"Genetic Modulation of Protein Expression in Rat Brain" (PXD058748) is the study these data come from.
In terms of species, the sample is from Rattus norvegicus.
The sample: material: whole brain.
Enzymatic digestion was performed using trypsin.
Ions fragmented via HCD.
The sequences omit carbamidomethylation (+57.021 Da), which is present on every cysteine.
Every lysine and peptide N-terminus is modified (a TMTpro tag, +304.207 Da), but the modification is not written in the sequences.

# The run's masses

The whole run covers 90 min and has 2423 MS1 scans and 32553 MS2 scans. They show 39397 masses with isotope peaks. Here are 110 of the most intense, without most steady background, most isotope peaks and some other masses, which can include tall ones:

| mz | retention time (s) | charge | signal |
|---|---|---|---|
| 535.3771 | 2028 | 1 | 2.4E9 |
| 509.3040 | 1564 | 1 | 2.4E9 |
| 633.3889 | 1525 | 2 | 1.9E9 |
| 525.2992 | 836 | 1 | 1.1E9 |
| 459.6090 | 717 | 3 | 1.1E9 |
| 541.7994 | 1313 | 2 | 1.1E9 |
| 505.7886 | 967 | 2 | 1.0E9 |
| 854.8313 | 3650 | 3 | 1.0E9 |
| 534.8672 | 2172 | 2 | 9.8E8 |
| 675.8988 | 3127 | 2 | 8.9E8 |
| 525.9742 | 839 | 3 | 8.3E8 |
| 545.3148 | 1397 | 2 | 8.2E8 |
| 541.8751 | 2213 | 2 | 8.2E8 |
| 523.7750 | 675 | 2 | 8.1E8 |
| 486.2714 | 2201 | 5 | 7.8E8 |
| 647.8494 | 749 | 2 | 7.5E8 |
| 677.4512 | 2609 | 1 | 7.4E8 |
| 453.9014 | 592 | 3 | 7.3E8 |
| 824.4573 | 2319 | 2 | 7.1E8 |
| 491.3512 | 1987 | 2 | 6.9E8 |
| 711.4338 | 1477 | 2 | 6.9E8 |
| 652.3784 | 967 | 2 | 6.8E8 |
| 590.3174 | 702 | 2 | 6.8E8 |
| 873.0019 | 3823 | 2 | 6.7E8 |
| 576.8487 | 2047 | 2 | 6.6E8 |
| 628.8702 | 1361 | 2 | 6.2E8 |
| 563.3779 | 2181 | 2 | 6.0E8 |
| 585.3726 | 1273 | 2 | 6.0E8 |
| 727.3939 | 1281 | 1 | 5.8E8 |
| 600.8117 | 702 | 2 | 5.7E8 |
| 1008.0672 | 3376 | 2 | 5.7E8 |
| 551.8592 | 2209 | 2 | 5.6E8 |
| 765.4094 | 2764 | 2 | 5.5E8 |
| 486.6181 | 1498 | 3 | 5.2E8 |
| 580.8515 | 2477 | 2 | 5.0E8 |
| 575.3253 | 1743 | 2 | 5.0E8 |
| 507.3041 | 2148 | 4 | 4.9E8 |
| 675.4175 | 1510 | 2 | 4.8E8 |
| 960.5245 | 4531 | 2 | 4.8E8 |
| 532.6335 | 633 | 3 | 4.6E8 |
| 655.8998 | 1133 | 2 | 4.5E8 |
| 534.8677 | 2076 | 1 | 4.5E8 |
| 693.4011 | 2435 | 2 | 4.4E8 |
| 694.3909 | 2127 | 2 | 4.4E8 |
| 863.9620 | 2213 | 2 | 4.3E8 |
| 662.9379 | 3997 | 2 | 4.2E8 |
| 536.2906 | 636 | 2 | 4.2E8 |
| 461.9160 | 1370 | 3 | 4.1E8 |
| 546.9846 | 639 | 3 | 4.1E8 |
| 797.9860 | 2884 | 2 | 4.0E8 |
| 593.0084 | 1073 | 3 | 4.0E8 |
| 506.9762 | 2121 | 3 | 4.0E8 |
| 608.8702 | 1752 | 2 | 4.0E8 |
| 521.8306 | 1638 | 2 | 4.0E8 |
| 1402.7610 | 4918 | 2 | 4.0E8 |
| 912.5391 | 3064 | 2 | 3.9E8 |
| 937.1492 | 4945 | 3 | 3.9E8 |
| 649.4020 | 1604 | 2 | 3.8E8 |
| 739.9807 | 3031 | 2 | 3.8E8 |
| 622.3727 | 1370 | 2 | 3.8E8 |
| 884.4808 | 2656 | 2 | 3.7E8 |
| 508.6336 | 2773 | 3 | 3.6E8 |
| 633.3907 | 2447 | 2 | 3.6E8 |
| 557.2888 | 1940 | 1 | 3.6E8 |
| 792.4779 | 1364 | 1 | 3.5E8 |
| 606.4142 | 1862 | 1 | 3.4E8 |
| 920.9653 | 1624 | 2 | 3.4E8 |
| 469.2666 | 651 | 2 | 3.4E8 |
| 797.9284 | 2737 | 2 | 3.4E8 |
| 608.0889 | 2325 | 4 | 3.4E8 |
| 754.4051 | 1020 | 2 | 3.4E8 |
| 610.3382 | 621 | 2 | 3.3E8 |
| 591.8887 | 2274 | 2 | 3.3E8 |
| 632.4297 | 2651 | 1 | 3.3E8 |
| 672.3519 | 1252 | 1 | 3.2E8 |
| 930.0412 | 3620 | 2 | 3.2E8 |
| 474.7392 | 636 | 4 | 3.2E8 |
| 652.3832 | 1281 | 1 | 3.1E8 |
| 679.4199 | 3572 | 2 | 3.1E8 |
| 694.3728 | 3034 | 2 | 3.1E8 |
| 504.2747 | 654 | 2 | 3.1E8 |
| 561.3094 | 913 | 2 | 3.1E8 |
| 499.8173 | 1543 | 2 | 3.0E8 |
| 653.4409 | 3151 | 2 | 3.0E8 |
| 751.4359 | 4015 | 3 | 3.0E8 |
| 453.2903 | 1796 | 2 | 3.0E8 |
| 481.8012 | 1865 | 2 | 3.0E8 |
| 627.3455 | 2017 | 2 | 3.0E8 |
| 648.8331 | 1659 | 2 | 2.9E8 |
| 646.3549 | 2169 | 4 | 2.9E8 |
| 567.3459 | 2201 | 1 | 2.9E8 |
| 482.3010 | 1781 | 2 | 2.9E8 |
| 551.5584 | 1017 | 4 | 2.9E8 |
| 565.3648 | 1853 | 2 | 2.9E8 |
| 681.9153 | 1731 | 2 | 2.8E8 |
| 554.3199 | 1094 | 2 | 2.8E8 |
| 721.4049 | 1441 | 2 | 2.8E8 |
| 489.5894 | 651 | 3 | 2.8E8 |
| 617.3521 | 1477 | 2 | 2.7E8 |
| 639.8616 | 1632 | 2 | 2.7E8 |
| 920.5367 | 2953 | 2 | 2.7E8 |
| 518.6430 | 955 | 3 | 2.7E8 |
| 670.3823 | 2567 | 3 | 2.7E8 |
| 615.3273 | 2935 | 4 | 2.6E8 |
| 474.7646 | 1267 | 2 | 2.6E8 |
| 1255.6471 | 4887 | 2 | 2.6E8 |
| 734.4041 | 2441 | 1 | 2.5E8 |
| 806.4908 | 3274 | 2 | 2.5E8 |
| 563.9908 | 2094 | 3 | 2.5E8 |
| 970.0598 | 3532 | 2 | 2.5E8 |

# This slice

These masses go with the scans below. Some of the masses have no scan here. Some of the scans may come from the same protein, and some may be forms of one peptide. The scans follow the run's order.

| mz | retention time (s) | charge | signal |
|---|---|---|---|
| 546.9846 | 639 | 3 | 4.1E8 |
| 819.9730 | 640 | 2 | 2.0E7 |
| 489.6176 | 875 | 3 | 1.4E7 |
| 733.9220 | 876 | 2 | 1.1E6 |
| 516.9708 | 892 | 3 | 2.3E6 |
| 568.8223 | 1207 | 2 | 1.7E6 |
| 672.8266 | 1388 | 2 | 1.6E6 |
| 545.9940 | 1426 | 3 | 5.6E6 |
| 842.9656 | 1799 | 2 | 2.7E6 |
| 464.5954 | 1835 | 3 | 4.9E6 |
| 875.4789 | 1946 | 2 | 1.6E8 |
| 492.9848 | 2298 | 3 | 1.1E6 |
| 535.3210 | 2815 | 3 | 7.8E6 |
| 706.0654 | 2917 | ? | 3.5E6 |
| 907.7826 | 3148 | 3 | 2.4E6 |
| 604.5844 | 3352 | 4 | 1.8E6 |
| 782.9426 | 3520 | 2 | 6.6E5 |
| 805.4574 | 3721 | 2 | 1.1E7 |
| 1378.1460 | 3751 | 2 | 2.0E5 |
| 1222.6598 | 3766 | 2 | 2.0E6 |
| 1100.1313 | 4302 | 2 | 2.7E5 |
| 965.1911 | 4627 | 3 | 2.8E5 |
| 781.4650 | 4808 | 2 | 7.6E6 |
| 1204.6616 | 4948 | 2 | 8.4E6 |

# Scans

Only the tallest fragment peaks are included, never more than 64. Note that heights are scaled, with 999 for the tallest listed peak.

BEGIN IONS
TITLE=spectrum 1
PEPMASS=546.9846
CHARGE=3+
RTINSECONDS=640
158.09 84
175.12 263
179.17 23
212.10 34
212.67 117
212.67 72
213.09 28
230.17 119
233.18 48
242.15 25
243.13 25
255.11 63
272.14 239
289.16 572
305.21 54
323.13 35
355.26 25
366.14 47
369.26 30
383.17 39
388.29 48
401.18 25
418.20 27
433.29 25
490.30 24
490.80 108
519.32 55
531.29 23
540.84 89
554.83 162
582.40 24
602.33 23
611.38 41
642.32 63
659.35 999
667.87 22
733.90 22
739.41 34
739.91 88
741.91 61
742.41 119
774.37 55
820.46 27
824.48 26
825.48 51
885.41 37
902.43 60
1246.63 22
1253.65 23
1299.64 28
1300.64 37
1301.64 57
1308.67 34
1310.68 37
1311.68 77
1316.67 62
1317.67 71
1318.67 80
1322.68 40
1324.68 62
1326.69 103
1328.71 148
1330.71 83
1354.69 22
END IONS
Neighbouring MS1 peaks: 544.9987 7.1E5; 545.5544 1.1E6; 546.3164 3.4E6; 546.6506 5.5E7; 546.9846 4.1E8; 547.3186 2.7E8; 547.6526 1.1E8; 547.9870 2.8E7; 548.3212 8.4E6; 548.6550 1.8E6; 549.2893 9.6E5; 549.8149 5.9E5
Call: KQDGAIENR
Conf.: very high
From: Plasma membrane calcium-transporting ATPase 1 (Atp2b1, P11505)
What each peak is:
659.35  y(6)
289.16  y(2)
175.12  y(1)
272.14  y(2)-17
554.83  b(5)^2+
490.80  b(3)^2+
158.09  y(1)-17
642.32  y(6)-17
902.43  y(8)
519.32  b(4)^2+
774.37  y(7)
305.21  tag ion
611.38  b(6)^2+
885.41  y(8)-17
369.26  b(1)^2+
418.20  y(3)
433.29  b(2)^2+
243.13  internal IE
242.15  internal GAI
401.18  y(3)-17
602.33  y(5)
531.29  y(4)

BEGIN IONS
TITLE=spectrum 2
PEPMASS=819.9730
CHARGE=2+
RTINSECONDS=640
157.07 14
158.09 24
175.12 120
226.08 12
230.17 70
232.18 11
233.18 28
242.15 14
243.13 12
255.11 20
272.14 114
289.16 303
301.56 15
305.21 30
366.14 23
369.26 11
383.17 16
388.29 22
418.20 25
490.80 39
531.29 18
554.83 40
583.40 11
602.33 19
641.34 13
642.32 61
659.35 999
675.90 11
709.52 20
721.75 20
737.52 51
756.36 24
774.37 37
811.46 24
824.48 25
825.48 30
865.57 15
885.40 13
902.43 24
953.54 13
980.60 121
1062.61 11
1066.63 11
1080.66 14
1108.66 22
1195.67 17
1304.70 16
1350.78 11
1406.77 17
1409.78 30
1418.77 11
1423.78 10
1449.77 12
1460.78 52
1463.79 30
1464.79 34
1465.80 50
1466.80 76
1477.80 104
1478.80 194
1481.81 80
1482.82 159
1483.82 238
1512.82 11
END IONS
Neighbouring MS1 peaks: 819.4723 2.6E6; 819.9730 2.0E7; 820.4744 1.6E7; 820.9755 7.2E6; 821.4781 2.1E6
The same neutral mass as scan 1, in a different charge state and at about the same time. The peaks in common include scan 1's y(1), y(2), y(3), y(4), y(5), y(6), y(7) and y(8).
Call: KQDGAIENR
Conf.: very high
From: Plasma membrane calcium-transporting ATPase 1 (Atp2b1, P11505)
What each peak is:
659.35  y(6)
289.16  y(2)
980.60  b(3)
175.12  y(1)
272.14  y(2)-17
642.32  y(6)-17
737.52  b(1)
554.83  b(5)^2+
774.37  y(7)
305.21  tag ion
418.20  y(3)
902.43  y(8)
811.46  p-17^2+
756.36  y(7)-18
158.09  y(1)-17
1108.66  b(5)
709.52  a(1)
602.33  y(5)
531.29  y(4)
865.57  b(2)
242.15  internal GAI
1080.66  a(5)
641.34  y(6)-18
885.40  y(8)-17
243.13  internal IE
675.90  b(7)^2+
1350.78  b(7)

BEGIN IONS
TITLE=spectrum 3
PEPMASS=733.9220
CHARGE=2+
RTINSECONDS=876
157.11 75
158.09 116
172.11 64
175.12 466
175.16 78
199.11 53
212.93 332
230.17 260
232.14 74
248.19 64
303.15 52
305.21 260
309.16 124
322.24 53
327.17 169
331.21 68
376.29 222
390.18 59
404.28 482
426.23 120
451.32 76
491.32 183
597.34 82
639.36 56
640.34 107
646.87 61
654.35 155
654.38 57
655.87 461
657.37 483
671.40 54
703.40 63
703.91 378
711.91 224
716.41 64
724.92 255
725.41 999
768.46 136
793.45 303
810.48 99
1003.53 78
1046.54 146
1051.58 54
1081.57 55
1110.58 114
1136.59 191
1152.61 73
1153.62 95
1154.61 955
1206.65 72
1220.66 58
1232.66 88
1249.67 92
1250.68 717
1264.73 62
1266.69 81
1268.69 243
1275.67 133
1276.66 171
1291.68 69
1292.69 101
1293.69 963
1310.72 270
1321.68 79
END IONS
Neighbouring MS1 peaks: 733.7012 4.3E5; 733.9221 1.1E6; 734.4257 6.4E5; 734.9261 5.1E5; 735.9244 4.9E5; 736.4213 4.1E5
Call: VSYRPTQVGR
Conf.: very high
From: Tenascin-R (Tnr, F1LQ63)
What each peak is:
725.41  p-17^2+
657.37  y(6)
404.28  b(1)
175.12  y(1)
793.45  b(4)-17
305.21  tag ion
724.92  p-18^2+
376.29  a(1)
491.32  b(2)
327.17  internal PTQ
1046.54  y(9)-17
309.16  internal PTQ-18
426.23  internal PTQV
158.09  y(1)-17
640.34  y(6)-17
810.48  b(4)
157.11  y(1)-18
232.14  y(2)
331.21  y(3)
646.87  b(9)^2+
654.38  b(3)
639.36  y(6)-18

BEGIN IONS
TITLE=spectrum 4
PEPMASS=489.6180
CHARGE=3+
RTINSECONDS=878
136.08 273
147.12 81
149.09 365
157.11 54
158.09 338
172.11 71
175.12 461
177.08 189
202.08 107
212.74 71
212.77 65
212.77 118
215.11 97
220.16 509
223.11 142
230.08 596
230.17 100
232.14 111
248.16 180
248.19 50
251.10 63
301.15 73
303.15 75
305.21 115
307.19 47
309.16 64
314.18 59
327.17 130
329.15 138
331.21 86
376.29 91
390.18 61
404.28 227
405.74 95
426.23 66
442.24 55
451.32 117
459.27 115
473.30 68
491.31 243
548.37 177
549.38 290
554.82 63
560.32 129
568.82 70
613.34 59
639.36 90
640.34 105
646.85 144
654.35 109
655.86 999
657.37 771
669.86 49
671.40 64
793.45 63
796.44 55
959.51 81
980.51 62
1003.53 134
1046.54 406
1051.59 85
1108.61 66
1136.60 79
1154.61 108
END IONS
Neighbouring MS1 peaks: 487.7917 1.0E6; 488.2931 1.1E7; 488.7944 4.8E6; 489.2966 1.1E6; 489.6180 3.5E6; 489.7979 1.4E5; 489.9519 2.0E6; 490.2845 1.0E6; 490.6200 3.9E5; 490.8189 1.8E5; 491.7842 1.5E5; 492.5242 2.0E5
Same neutral mass as scan 3, in a different charge state and at about the same time. Recurring here: scan 3's b(1), b(2), y(1), y(2), y(3) and y(6).
Call: VSYRPTQVGR
Conf.: very high
From: Tenascin-R (Tnr, F1LQ63)
What each peak is:
657.37  y(6)
175.12  y(1)
1046.54  y(9)-17
158.09  y(1)-17
136.08  Imm-Y
491.31  b(2)
404.28  b(1)
223.11  internal SY-28
327.17  internal PTQ
560.32  y(5)
305.21  tag ion
459.27  y(4)
232.14  y(2)
640.34  y(6)-17
215.11  y(2)-17
405.74  b(4)^2+
376.29  a(1)
639.36  y(6)-18
331.21  y(3)
959.51  y(8)-17
568.82  b(7)^2+
473.30  b(2)-18
426.23  internal PTQV
309.16  internal PTQ-18
793.45  b(4)-17
251.10  internal SY
314.18  y(3)-17
796.44  y(7)-17
442.24  y(4)-17
157.11  y(1)-18

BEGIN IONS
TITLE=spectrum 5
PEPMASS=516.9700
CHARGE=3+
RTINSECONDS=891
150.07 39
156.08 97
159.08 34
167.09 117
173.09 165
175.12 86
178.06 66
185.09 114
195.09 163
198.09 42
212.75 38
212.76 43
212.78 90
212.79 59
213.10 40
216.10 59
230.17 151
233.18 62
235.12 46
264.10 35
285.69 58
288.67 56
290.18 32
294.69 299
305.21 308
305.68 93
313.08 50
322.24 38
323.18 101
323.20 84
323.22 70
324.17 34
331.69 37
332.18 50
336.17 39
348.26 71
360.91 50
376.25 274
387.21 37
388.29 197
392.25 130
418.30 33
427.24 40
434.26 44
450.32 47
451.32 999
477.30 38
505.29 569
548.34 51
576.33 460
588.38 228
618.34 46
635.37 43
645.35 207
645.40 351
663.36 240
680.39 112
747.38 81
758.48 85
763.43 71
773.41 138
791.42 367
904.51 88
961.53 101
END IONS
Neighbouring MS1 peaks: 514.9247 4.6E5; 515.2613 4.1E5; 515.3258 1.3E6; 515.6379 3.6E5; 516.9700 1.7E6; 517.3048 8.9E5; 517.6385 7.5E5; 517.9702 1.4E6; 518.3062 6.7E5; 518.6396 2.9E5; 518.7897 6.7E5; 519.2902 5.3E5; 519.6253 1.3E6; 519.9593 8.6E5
Call: AEASQLGHK
Conf.: very high
From: Talin 1 (Tln1, G3V852)
What each peak is:
451.32  y(1)
505.29  b(2)
576.33  b(3)
791.42  b(5)
645.40  y(3)
305.21  tag ion
294.69  y(2)^2+
376.25  b(1)
663.36  b(4)
588.38  y(2)
645.35  b(4)-18
195.09  internal GH
773.41  b(5)-18
167.09  internal GH-28
961.53  b(7)
904.51  b(6)
758.48  y(4)
323.20  y(3)^2+
763.43  a(5)
348.26  a(1)
216.10  internal SQ
548.34  a(3)
635.37  a(4)
198.09  internal SQ-18
477.30  a(2)
159.08  internal AS

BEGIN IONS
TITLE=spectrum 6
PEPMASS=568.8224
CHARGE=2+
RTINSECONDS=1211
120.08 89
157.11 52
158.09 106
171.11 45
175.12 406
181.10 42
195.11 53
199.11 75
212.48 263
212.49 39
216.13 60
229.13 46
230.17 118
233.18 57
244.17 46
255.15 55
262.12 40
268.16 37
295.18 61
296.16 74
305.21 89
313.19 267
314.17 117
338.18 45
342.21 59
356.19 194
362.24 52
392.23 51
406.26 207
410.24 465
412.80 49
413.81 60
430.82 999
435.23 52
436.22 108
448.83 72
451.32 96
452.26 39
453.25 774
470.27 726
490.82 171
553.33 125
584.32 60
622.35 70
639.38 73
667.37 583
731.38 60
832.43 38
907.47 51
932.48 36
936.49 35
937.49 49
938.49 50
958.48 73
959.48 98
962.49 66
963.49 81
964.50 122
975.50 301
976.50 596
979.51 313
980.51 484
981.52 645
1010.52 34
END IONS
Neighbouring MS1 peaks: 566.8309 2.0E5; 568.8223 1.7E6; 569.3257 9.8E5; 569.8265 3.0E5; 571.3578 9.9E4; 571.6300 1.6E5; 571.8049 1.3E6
Call: TFNPPTR
Conf.: high
From: Rho GTPase-activating protein 5 (Arhgap5, A6HBI5)
What each peak is:
453.25  y(4)-17
470.27  y(4)
667.37  b(3)
175.12  y(1)
406.26  b(1)
356.19  y(3)-17
553.33  b(2)
158.09  y(1)-17
120.08  Imm-F
305.21  tag ion
296.16  internal PPT
639.38  a(3)
584.32  y(5)
731.38  y(6)
157.11  y(1)-18
452.26  y(4)-18

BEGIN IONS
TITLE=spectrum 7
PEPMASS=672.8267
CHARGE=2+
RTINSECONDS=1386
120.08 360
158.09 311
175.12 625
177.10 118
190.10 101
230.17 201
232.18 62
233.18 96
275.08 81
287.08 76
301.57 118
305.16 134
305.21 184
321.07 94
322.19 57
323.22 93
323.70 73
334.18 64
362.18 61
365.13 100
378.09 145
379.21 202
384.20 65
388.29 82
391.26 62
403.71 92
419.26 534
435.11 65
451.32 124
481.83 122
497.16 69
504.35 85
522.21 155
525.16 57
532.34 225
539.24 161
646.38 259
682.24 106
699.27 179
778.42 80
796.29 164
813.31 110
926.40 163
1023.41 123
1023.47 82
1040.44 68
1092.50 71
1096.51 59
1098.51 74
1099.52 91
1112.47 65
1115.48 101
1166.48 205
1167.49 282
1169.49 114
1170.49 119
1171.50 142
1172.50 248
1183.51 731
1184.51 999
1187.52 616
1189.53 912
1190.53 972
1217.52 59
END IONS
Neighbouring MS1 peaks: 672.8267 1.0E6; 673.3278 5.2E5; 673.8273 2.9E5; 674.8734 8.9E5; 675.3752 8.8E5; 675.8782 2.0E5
Call: NLNCCGFR
Conf.: very high
From: Tetraspanin-13 (Tspan13, Q5FVL6)
What each peak is:
175.12  y(1)
419.26  b(1)
120.08  Imm-F
158.09  y(1)-17
646.38  b(3)
532.34  b(2)
379.21  y(3)
305.21  tag ion
699.27  y(5)
796.29  y(6)-17
926.40  y(7)
539.24  y(4)
522.21  y(4)-17
378.09  internal CCG
305.16  y(2)-17
813.31  y(6)
682.24  y(5)-17
365.13  internal CGF
504.35  a(2)
1023.47  b(6)
435.11  internal NCC
391.26  a(1)
362.18  y(3)-17
322.19  y(2)
525.16  internal CCGF

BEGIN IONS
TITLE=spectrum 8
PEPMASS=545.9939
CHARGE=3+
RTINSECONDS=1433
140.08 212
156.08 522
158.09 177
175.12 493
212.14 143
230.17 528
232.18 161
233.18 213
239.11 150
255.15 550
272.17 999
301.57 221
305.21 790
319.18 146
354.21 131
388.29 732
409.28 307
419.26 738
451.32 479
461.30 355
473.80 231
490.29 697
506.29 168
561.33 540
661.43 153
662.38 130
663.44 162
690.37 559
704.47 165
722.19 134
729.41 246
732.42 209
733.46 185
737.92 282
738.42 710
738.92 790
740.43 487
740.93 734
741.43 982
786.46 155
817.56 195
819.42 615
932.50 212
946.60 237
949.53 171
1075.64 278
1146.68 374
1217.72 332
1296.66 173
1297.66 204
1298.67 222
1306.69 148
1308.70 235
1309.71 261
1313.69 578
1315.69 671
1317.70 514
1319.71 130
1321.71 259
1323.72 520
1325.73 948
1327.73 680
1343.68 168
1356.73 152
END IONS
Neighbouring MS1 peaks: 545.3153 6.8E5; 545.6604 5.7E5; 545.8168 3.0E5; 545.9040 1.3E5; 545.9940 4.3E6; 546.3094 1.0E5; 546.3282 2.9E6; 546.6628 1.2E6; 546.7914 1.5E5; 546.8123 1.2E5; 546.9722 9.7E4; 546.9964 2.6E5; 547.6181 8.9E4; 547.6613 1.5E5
Call: NAAEELKPR
Conf.: very high
From: mRNA export factor (Rae1, Q3SWS8)
What each peak is:
272.17  y(2)
305.21  tag ion
419.26  b(1)
490.29  b(2)
819.42  b(5)
690.37  b(4)
255.15  y(2)-17
561.33  b(3)
175.12  y(1)
1146.68  y(7)
1217.72  y(8)
409.28  y(4)^2+
1075.64  y(6)
946.60  y(5)
473.80  y(5)^2+
932.50  b(6)
817.56  y(4)
158.09  y(1)-17
704.47  y(3)
662.38  a(4)

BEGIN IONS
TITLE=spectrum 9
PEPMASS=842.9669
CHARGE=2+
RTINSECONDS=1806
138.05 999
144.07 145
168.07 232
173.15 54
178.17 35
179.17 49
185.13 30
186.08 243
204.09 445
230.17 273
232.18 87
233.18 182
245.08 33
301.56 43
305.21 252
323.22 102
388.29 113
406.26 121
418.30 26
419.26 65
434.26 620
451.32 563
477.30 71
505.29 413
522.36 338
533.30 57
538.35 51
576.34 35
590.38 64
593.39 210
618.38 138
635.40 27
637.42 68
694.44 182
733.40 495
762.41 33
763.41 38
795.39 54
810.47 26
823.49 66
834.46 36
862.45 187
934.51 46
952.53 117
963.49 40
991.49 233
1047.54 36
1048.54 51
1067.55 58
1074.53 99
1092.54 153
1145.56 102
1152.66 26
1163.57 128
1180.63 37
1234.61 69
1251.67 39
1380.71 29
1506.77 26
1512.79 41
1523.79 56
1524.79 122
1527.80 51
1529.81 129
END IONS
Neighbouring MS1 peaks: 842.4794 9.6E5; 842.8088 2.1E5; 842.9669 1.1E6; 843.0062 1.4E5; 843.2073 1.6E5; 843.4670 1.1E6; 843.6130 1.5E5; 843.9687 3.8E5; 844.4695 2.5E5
Call: EALDEETAAK
Conf.: very high
From: Rab GTPase-binding effector protein 2 (Rabep2, Q62835)
What each peak is:
434.26  b(1)
451.32  y(1)
733.40  b(4)
505.29  b(2)
522.36  y(2)
305.21  tag ion
991.49  b(6)
593.39  y(3)
862.45  b(5)
694.44  y(4)
1092.54  b(7)
618.38  b(3)
1163.57  b(8)
406.26  a(1)
952.53  y(6)
1145.56  b(8)-18
1074.53  b(7)-18
477.30  a(2)
1234.61  b(9)
823.49  y(5)
590.38  a(3)
1067.55  y(7)
934.51  y(6)-18
963.49  a(6)
1251.67  y(9)
1180.63  y(8)
834.46  p-17^2+
245.08  internal DE
185.13  internal AL

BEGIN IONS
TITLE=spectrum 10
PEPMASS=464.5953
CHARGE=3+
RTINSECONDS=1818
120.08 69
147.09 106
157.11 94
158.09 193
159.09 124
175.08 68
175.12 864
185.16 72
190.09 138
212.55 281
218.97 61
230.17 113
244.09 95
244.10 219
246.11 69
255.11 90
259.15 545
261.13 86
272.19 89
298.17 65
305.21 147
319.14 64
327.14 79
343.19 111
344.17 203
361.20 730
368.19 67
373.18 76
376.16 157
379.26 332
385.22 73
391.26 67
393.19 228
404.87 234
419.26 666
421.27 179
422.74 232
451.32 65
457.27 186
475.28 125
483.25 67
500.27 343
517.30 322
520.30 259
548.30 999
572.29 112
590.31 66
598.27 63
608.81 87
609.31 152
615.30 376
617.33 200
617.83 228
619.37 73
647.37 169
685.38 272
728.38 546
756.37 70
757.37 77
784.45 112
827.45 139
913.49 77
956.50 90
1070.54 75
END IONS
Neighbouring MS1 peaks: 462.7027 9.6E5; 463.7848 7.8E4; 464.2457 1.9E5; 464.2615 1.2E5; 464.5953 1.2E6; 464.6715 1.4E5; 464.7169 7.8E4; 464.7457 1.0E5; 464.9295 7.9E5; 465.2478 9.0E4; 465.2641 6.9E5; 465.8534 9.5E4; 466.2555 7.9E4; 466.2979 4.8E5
Call: NEVLDRWR
Conf.: very high
From: Spectrin alpha chain, non-erythrocytic 1 (Sptan1, P16086)
What each peak is:
548.30  b(2)
175.12  y(1)
361.20  y(2)
419.26  b(1)
728.38  y(5)-17
259.15  y(3)^2+
615.30  y(4)-17
500.27  y(3)-17
517.30  y(3)
520.30  a(2)
422.74  y(6)^2+
344.17  y(2)-17
158.09  y(1)-17
647.37  b(3)
305.21  tag ion
827.45  y(6)-17
159.09  Imm-W
343.19  y(2)-18
157.11  y(1)-18
956.50  y(7)-17
619.37  a(3)
385.22  internal LDR
391.26  a(1)

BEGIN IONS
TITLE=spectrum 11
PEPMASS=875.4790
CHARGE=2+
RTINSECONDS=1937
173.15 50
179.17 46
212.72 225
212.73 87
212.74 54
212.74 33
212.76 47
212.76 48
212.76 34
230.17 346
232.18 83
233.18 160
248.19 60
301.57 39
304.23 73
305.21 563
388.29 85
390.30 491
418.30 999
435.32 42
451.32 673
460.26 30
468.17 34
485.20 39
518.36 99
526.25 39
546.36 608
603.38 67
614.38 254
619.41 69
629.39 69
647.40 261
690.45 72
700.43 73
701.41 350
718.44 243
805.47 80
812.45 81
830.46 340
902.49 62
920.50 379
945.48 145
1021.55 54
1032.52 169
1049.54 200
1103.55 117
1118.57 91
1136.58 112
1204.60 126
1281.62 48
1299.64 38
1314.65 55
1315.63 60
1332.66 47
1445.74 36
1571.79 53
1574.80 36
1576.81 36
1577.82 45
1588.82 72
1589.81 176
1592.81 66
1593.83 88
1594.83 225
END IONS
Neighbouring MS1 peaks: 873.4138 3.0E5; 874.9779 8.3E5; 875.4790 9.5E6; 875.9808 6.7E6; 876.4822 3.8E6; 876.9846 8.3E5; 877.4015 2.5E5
Call: LQTASDESYK
Conf.: very high
From: Spectrin alpha chain, non-erythrocytic 1 (Sptan1, P16086)
What each peak is:
418.30  b(1)
451.32  y(1)
546.36  b(2)
305.21  tag ion
390.30  a(1)
920.50  b(6)
701.41  y(3)
830.46  y(4)
647.40  b(3)
614.38  y(2)
718.44  b(4)
1049.54  b(7)
1032.52  y(6)
945.48  y(5)
1204.60  y(8)
1103.55  y(7)
1136.58  b(8)
518.36  a(2)
1118.57  b(8)-18
812.45  y(4)-18
805.47  b(5)
700.43  b(4)-18
690.45  a(4)
629.39  b(3)-18
619.41  a(3)
902.49  b(6)-18
1315.63  y(9)-17
1314.65  y(9)-18
1021.55  a(7)
1281.62  b(9)-18
1332.66  y(9)
1299.64  b(9)

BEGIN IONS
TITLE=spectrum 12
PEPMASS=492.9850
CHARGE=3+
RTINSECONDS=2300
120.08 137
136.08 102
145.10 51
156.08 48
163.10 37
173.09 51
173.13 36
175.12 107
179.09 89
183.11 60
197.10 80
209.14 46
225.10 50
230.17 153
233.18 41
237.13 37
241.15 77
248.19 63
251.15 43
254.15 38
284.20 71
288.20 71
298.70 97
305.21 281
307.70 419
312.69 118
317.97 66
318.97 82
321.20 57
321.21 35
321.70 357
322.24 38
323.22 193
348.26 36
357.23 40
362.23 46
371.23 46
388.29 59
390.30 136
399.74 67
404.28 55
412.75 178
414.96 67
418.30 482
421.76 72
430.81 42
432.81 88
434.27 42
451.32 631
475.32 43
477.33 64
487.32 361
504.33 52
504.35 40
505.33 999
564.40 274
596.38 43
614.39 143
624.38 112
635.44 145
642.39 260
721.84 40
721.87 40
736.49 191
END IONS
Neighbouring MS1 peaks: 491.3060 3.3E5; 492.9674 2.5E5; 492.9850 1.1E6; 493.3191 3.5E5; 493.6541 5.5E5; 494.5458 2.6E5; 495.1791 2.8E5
Call: LSHVTALK
Conf.: very high
From: Glycerophosphocholine phosphodiesterase GPCPD1 (Gpcpd1, Q80VJ4)
What each peak is:
505.33  b(2)
451.32  y(1)
418.30  b(1)
487.32  b(2)-18
321.70  b(3)^2+
305.21  tag ion
564.40  y(2)
642.39  b(3)
736.49  y(4)
412.75  b(5)-18^2+
635.44  y(3)
614.39  a(3)
390.30  a(1)
312.69  b(3)-18^2+
624.38  b(3)-18
197.10  internal SH-28
421.76  b(5)^2+
477.33  a(2)
173.09  internal TA
145.10  internal TA-28
225.10  internal SH
371.23  b(4)^2+
209.14  internal HV-28
237.13  internal HV

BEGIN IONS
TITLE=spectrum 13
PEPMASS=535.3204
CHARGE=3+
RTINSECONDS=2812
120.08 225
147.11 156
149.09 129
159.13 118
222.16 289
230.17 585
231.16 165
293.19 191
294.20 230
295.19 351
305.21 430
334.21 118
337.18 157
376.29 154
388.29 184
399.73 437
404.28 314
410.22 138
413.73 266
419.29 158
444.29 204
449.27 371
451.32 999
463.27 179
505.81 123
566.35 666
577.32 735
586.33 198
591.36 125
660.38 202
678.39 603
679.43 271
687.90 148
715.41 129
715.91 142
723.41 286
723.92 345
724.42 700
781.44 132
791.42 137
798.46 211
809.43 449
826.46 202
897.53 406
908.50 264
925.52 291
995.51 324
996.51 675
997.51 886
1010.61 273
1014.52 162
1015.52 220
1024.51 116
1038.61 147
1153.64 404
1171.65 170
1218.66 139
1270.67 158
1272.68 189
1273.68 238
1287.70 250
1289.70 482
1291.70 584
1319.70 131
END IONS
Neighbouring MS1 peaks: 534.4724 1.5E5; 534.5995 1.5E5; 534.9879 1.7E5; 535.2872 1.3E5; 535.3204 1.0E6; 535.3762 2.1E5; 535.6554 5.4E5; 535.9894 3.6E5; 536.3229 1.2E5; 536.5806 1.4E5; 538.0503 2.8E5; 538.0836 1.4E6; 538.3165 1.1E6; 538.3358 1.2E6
Call: RFSMVIDK
Conf.: very high
From: Peroxiredoxin-5, mitochondrial (Prdx5, Q9R063)
What each peak is:
451.32  y(1)
577.32  b(7)^2+
566.35  y(2)
678.39  b(3)-17
809.43  b(4)-17
305.21  tag ion
897.53  a(5)
1153.64  b(7)
925.52  b(5)
1010.61  a(6)
679.43  y(3)
413.73  b(4)^2+
908.50  b(5)-17
120.08  Imm-F
798.46  a(4)
826.46  b(4)
463.27  b(5)^2+
231.16  b(1)^2+
1038.61  b(6)
591.36  b(2)-17

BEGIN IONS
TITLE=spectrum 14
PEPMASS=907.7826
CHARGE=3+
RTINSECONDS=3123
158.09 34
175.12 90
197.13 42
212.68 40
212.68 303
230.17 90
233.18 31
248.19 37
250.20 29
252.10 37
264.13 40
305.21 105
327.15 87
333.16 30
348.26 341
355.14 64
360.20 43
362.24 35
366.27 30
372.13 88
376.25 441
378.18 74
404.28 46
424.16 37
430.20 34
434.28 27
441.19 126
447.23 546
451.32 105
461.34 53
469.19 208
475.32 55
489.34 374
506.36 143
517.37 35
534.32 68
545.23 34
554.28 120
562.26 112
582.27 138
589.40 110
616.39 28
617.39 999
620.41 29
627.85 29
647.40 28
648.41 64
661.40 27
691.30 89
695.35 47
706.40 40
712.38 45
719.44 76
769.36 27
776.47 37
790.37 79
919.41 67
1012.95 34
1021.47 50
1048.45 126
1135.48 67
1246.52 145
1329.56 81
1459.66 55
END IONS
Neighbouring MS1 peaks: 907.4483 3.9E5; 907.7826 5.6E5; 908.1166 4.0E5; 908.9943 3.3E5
Call: ALQPPCNLLM[+15.9949]QSEEVEDSGGAR
Conf.: high
From: Long-chain-fatty-acid--CoA ligase 6 (Acsl6, P33124)
What each peak is:
617.39  b(3)
447.23  y(5)
376.25  b(1)
489.34  b(2)
348.26  a(1)
469.19  internal PPCN
1246.52  y(12)-17
582.27  internal PPCNL
1048.45  y(10)
562.26  y(6)
589.40  a(3)
305.21  tag ion
175.12  y(1)
691.30  y(7)
372.13  internal PCN
790.37  y(8)
1135.48  y(11)
919.41  y(9)
355.14  internal PPC
1459.66  y(14)-64
461.34  a(2)
695.35  internal PPCNLL
360.20  y(4)
158.09  y(1)-17
545.23  y(6)-17
430.20  y(5)-17

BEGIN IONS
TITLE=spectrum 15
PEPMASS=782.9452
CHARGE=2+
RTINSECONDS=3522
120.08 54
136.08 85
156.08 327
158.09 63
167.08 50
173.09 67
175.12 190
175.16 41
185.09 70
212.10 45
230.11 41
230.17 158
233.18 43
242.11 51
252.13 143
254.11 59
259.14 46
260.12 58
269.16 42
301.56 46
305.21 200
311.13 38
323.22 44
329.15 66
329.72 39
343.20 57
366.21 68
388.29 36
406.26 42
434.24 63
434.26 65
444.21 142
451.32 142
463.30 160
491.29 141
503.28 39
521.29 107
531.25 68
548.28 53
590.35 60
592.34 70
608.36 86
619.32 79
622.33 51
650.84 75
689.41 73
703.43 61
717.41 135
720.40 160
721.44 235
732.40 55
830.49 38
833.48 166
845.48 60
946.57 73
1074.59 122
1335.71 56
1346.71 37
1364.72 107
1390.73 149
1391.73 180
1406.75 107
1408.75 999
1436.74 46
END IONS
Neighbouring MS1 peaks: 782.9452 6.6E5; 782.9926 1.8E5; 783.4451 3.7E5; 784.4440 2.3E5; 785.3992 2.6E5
Call: WTQLLANSATR
Conf.: very high
From: Spectrin alpha chain, non-erythrocytic 1 (Sptan1, P16086)
What each peak is:
305.21  tag ion
175.12  y(1)
833.48  b(4)
463.30  a(1)
720.40  b(3)
491.29  b(1)
1074.59  y(10)
619.32  y(6)
946.57  b(5)
592.34  b(2)
531.25  y(5)-17
434.24  y(4)
158.09  y(1)-17
845.48  y(8)
260.12  internal SAT
343.20  internal TQL
732.40  y(7)
548.28  y(5)
242.11  internal SAT-18
259.14  y(2)-17

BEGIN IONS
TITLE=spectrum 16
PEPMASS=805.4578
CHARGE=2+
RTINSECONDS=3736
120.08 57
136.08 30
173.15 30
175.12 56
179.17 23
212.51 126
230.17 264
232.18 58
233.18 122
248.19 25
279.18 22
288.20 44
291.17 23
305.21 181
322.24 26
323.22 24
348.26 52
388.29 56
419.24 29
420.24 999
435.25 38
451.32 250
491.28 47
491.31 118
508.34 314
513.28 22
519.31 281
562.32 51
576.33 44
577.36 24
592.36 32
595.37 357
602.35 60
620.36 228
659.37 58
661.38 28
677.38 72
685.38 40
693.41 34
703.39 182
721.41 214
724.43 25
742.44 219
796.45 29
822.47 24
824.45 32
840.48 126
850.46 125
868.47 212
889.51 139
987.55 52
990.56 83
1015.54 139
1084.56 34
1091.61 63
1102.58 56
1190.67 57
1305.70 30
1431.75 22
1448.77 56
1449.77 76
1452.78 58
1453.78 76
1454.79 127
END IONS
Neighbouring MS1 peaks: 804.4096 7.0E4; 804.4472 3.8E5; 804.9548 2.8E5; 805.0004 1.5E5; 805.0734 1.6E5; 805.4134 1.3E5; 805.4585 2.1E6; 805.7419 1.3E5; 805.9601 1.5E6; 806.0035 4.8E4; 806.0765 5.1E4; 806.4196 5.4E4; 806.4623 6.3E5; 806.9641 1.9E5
Call: DVTTFFSGK
Conf.: very high
From: ADP-ribosylation factor GTPase-activating protein 1 (Arfgap1, Q62848)
What each peak is:
420.24  b(1)
595.37  y(3)
508.34  y(2)
519.31  b(2)
451.32  y(1)
620.36  b(3)
742.44  y(4)
721.41  b(4)
868.47  b(5)
703.39  b(4)-18
305.21  tag ion
889.51  y(5)
1015.54  b(6)
840.48  a(5)
850.46  b(5)-18
491.31  a(2)
990.56  y(6)
1091.61  y(7)
602.35  b(3)-18
1190.67  y(8)
120.08  Imm-F
1102.58  b(7)
987.55  a(6)
693.41  a(4)
1084.56  b(7)-18
592.36  a(3)
796.45  p-18^2+
724.43  y(4)-18
577.36  y(3)-18

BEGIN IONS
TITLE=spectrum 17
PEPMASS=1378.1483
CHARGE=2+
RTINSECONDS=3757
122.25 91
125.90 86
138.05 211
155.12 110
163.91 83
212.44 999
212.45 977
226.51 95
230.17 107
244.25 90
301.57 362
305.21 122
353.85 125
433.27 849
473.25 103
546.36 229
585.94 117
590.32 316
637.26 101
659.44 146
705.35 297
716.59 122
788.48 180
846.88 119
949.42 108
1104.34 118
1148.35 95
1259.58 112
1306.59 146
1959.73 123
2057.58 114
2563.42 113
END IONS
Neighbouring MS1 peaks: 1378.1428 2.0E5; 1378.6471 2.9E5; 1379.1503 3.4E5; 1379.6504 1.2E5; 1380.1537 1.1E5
Call: QILEMSAEEDNLEEDDTAVSGR
Conf.: high
From: Protein bassoon (Bsn, O88778)
What each peak is:
433.27  b(1)
590.32  y(6)
705.35  y(7)
546.36  b(2)
788.48  b(4)
659.44  b(3)
305.21  tag ion
949.42  y(9)

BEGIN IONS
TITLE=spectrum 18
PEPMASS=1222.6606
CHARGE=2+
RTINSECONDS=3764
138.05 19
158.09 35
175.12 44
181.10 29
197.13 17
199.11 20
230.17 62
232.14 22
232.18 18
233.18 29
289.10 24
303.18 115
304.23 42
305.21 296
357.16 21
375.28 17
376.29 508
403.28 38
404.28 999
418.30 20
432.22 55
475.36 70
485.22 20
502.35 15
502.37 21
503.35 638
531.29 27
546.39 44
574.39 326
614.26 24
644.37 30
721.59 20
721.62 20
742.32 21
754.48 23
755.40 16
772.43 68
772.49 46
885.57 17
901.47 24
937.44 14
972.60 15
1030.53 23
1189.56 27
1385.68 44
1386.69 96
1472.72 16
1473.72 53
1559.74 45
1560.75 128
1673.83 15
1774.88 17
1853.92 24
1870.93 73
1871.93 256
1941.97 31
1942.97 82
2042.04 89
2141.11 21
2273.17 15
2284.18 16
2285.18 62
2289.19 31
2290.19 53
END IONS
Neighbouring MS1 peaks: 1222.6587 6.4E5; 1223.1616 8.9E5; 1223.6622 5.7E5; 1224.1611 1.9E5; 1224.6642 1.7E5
Call: VVAPTISSPVCQEQLVEAGR
Conf.: very high
From: Talin 1 (Tln1, G3V852)
What each peak is:
404.28  b(1)
503.35  b(2)
376.29  a(1)
574.39  b(3)
305.21  tag ion
303.18  y(3)
1870.93  y(17)
475.36  a(2)
772.43  y(7)
432.22  y(4)
772.49  b(5)
1559.74  y(14)
1385.68  y(12)
546.39  a(3)
175.12  y(1)
158.09  y(1)-17
1941.97  y(18)
644.37  y(6)
181.10  internal PT-18
1189.56  y(10)
531.29  y(5)
1853.92  y(17)-17
901.47  y(8)
289.10  internal CQ
614.26  internal PVCQE
754.48  b(5)-18
232.14  y(2)
742.32  internal PVCQEQ
357.16  internal PVC
485.22  internal PVCQ
199.11  internal PT
197.13  internal PV
885.57  b(6)
755.40  y(7)-17
1472.72  y(13)
972.60  b(7)

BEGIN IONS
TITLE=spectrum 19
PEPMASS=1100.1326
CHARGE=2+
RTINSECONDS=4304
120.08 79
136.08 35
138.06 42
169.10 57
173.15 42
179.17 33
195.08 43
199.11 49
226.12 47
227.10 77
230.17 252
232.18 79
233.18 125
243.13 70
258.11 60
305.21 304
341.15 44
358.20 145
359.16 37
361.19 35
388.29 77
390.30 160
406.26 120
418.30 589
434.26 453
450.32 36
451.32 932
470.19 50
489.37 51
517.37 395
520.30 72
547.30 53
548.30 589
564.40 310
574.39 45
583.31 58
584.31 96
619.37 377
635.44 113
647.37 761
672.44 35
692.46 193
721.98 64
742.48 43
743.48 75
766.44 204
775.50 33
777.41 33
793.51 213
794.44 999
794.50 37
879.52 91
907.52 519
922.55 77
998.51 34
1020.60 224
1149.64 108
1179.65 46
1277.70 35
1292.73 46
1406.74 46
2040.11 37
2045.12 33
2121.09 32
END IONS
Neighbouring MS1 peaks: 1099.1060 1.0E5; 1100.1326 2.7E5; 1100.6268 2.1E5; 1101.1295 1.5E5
Call: ENVFIIEQETGAIK
Conf.: very high
From: Protocadherin Fat 3 (Fat3, Q8R508)
What each peak is:
794.44  b(4)
451.32  y(1)
647.37  b(3)
548.30  b(2)
907.52  b(5)
434.26  b(1)
619.37  a(3)
564.40  y(2)
305.21  tag ion
1020.60  b(6)
793.51  y(5)
766.44  a(4)
692.46  y(4)
406.26  a(1)
635.44  y(3)
1149.64  b(7)
879.52  a(5)
120.08  Imm-F
922.55  y(6)
520.30  a(2)
243.13  internal IE
258.11  internal EQ
1179.65  y(8)
1406.74  b(9)
1292.73  y(9)
341.15  internal QET-18
359.16  internal QET
1277.70  b(8)
361.19  internal NVF
777.41  b(4)-17
775.50  y(5)-18

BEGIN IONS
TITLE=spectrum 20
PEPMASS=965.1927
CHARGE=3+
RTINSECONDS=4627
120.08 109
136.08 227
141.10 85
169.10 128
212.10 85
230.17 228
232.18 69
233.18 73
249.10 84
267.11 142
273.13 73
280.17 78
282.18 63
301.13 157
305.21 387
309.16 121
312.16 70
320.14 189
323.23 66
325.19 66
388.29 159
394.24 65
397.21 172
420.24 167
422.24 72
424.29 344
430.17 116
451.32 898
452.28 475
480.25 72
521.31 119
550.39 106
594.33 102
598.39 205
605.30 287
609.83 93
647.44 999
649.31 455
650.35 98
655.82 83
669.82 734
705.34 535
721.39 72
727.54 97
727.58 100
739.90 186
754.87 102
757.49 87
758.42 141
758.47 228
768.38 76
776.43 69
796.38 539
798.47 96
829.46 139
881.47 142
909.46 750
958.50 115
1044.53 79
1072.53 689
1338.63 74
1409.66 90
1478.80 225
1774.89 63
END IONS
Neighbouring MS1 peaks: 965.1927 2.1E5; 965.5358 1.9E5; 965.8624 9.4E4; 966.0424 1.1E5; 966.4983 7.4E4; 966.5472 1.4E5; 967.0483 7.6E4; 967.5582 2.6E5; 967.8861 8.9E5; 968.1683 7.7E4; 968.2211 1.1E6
Call: DNDFIYHEAVPALDTLQPVK
Conf.: very high
From: Tyrosine-protein phosphatase non-receptor type 23 (Ptpn23, O88902)
What each peak is:
647.44  y(3)
451.32  y(1)
909.46  b(5)
669.82  b(8)^2+
1072.53  b(6)
796.38  b(4)
705.34  b(9)^2+
649.31  b(3)
305.21  tag ion
605.30  b(7)^2+
758.47  y(4)-17
136.08  Imm-Y
397.21  internal EAVP
420.24  b(1)
301.13  internal YH
267.11  internal HE
881.47  a(5)
169.10  internal PA
430.17  internal YHE
120.08  Imm-F
550.39  y(2)
754.87  b(10)^2+
1409.66  b(9)
757.49  y(4)-18
141.10  internal PA-28
249.10  internal HE-18
1044.53  a(6)
768.38  a(4)
1338.63  b(8)
273.13  internal YH-28
325.19  internal QPV
282.18  internal PAL

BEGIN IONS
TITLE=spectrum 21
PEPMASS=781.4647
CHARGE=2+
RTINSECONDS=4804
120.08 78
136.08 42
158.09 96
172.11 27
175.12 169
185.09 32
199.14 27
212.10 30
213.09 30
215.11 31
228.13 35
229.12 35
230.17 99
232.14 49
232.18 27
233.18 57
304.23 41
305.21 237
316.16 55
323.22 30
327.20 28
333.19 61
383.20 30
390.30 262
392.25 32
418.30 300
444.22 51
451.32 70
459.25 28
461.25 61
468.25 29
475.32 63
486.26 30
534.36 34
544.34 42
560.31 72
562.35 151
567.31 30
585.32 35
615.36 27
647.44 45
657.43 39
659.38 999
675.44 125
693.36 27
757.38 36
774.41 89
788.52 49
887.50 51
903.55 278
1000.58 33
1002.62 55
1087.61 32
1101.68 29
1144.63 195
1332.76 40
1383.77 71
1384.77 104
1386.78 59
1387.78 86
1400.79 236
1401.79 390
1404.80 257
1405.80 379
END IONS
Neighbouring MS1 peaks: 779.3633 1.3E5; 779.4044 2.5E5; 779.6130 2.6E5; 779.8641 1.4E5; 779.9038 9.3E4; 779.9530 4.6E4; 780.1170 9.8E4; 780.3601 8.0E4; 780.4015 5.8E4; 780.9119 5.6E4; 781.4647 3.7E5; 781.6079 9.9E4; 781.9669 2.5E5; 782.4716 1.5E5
Call: IGSILDVVQTGR
Conf.: very high
From: Protein associated with LIN7 2, MAGUK p55 family member (Pals2, B5DFE0)
What each peak is:
659.38  y(6)
418.30  b(1)
903.55  b(6)
390.30  a(1)
305.21  tag ion
1144.63  y(11)
175.12  y(1)
562.35  b(3)
675.44  b(4)
158.09  y(1)-17
774.41  y(7)
560.31  y(5)
475.32  b(2)
461.25  y(4)
333.19  y(3)
316.16  y(3)-17
1002.62  b(7)
444.22  y(4)-17
887.50  y(8)
232.14  y(2)
788.52  b(5)
647.44  a(4)
544.34  b(3)-18
657.43  b(4)-18
757.38  y(7)-17
228.13  internal VQ
229.12  internal LD
534.36  a(3)
1000.58  y(9)
1087.61  y(10)
215.11  y(2)-17
1101.68  b(8)
327.20  internal VVQ
199.14  internal VV

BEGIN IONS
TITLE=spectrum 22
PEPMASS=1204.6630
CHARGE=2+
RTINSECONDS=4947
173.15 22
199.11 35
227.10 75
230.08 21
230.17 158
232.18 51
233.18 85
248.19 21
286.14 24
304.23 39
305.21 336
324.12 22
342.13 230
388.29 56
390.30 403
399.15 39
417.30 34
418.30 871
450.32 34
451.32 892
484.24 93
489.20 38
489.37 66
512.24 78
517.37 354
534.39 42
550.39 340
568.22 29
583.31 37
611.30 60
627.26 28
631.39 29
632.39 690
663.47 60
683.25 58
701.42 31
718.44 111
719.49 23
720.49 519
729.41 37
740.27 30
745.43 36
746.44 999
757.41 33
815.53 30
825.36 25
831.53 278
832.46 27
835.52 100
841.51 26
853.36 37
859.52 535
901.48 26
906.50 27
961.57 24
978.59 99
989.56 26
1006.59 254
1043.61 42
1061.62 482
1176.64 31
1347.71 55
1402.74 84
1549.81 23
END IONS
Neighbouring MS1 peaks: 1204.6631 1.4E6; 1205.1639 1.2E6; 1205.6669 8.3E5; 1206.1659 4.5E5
Call: LVDNIFPEDPEDGLVK
Conf.: very high
From: EFR3 homolog B (Efr3b, A0A8I5ZM57)
What each peak is:
746.44  b(4)
451.32  y(1)
418.30  b(1)
632.39  b(3)
859.52  b(5)
720.49  y(4)
1061.62  y(7)
390.30  a(1)
517.37  b(2)
550.39  y(2)
305.21  tag ion
831.53  a(5)
1006.59  b(6)
342.13  internal PED
718.44  a(4)
835.52  y(5)
978.59  a(6)
1402.74  y(10)
512.24  internal PEDGL
227.10  internal PE
489.37  a(2)
663.47  y(3)
611.30  internal PEDGLV
683.25  internal PEDPED
1347.71  b(9)
1043.61  y(7)-18
399.15  internal PEDG
489.20  internal FPED
729.41  b(4)-17
199.11  internal PE-28
1176.64  y(8)
568.22  internal PEDPE
841.51  b(5)-18
989.56  b(6)-17
286.14  internal DGL
1549.81  y(11)
324.12  internal PED-18
230.08  internal DN

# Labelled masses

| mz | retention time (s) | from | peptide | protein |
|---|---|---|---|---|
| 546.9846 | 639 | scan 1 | KQDGAIENR | Atp2b1 |
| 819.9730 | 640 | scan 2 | KQDGAIENR | Atp2b1 |
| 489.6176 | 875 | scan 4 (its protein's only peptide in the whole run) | VSYRPTQVGR | Tnr (rests on one peptide) |
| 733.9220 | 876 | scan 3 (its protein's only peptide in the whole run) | VSYRPTQVGR | Tnr (rests on one peptide) |
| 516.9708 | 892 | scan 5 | AEASQLGHK | Tln1 |
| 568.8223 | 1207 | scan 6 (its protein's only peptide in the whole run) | TFNPPTR | Arhgap5 (rests on one peptide) |
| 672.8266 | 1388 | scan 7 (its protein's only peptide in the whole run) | NLNCCGFR | Tspan13 (rests on one peptide) |
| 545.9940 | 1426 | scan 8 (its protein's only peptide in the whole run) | NAAEELKPR | Rae1 (rests on one peptide) |
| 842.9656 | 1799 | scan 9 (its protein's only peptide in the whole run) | EALDEETAAK | Rabep2 (rests on one peptide) |
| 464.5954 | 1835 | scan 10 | NEVLDRWR | Sptan1 |
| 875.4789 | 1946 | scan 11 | LQTASDESYK | Sptan1 |
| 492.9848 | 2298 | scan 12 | LSHVTALK | Gpcpd1 |
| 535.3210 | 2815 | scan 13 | RFSMVIDK | Prdx5 |
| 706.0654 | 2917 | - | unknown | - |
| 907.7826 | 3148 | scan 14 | ALQPPCNLLM[+15.9949]QSEEVEDSGGAR | Acsl6 |
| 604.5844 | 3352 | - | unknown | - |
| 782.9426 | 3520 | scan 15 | WTQLLANSATR | Sptan1 |
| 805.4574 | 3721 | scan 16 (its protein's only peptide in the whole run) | DVTTFFSGK | Arfgap1 (rests on one peptide) |
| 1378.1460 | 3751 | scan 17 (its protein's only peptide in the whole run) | QILEMSAEEDNLEEDDTAVSGR | Bsn (rests on one peptide) |
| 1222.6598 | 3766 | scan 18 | VVAPTISSPVCQEQLVEAGR | Tln1 |
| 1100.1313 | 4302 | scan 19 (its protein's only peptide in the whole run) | ENVFIIEQETGAIK | Fat3 (rests on one peptide) |
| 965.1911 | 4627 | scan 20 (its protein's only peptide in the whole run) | DNDFIYHEAVPALDTLQPVK | Ptpn23 (rests on one peptide) |
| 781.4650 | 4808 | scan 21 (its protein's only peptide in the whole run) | IGSILDVVQTGR | Pals2 (rests on one peptide) |
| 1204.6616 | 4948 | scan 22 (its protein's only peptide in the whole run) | LVDNIFPEDPEDGLVK | Efr3b (rests on one peptide) |

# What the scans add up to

- Scans 5 and 18: 2 peptides of Talin 1 (Tln1, G3V852). These scans cover residues 771-790 and 1771-1779 of its 2590 residues.
- Scans 10, 11 and 15: 3 peptides of Spectrin alpha chain, non-erythrocytic 1 (Sptan1, P16086). These scans cover residues 1527-1534, 1571-1580 and 2065-2075 of its 2472 residues.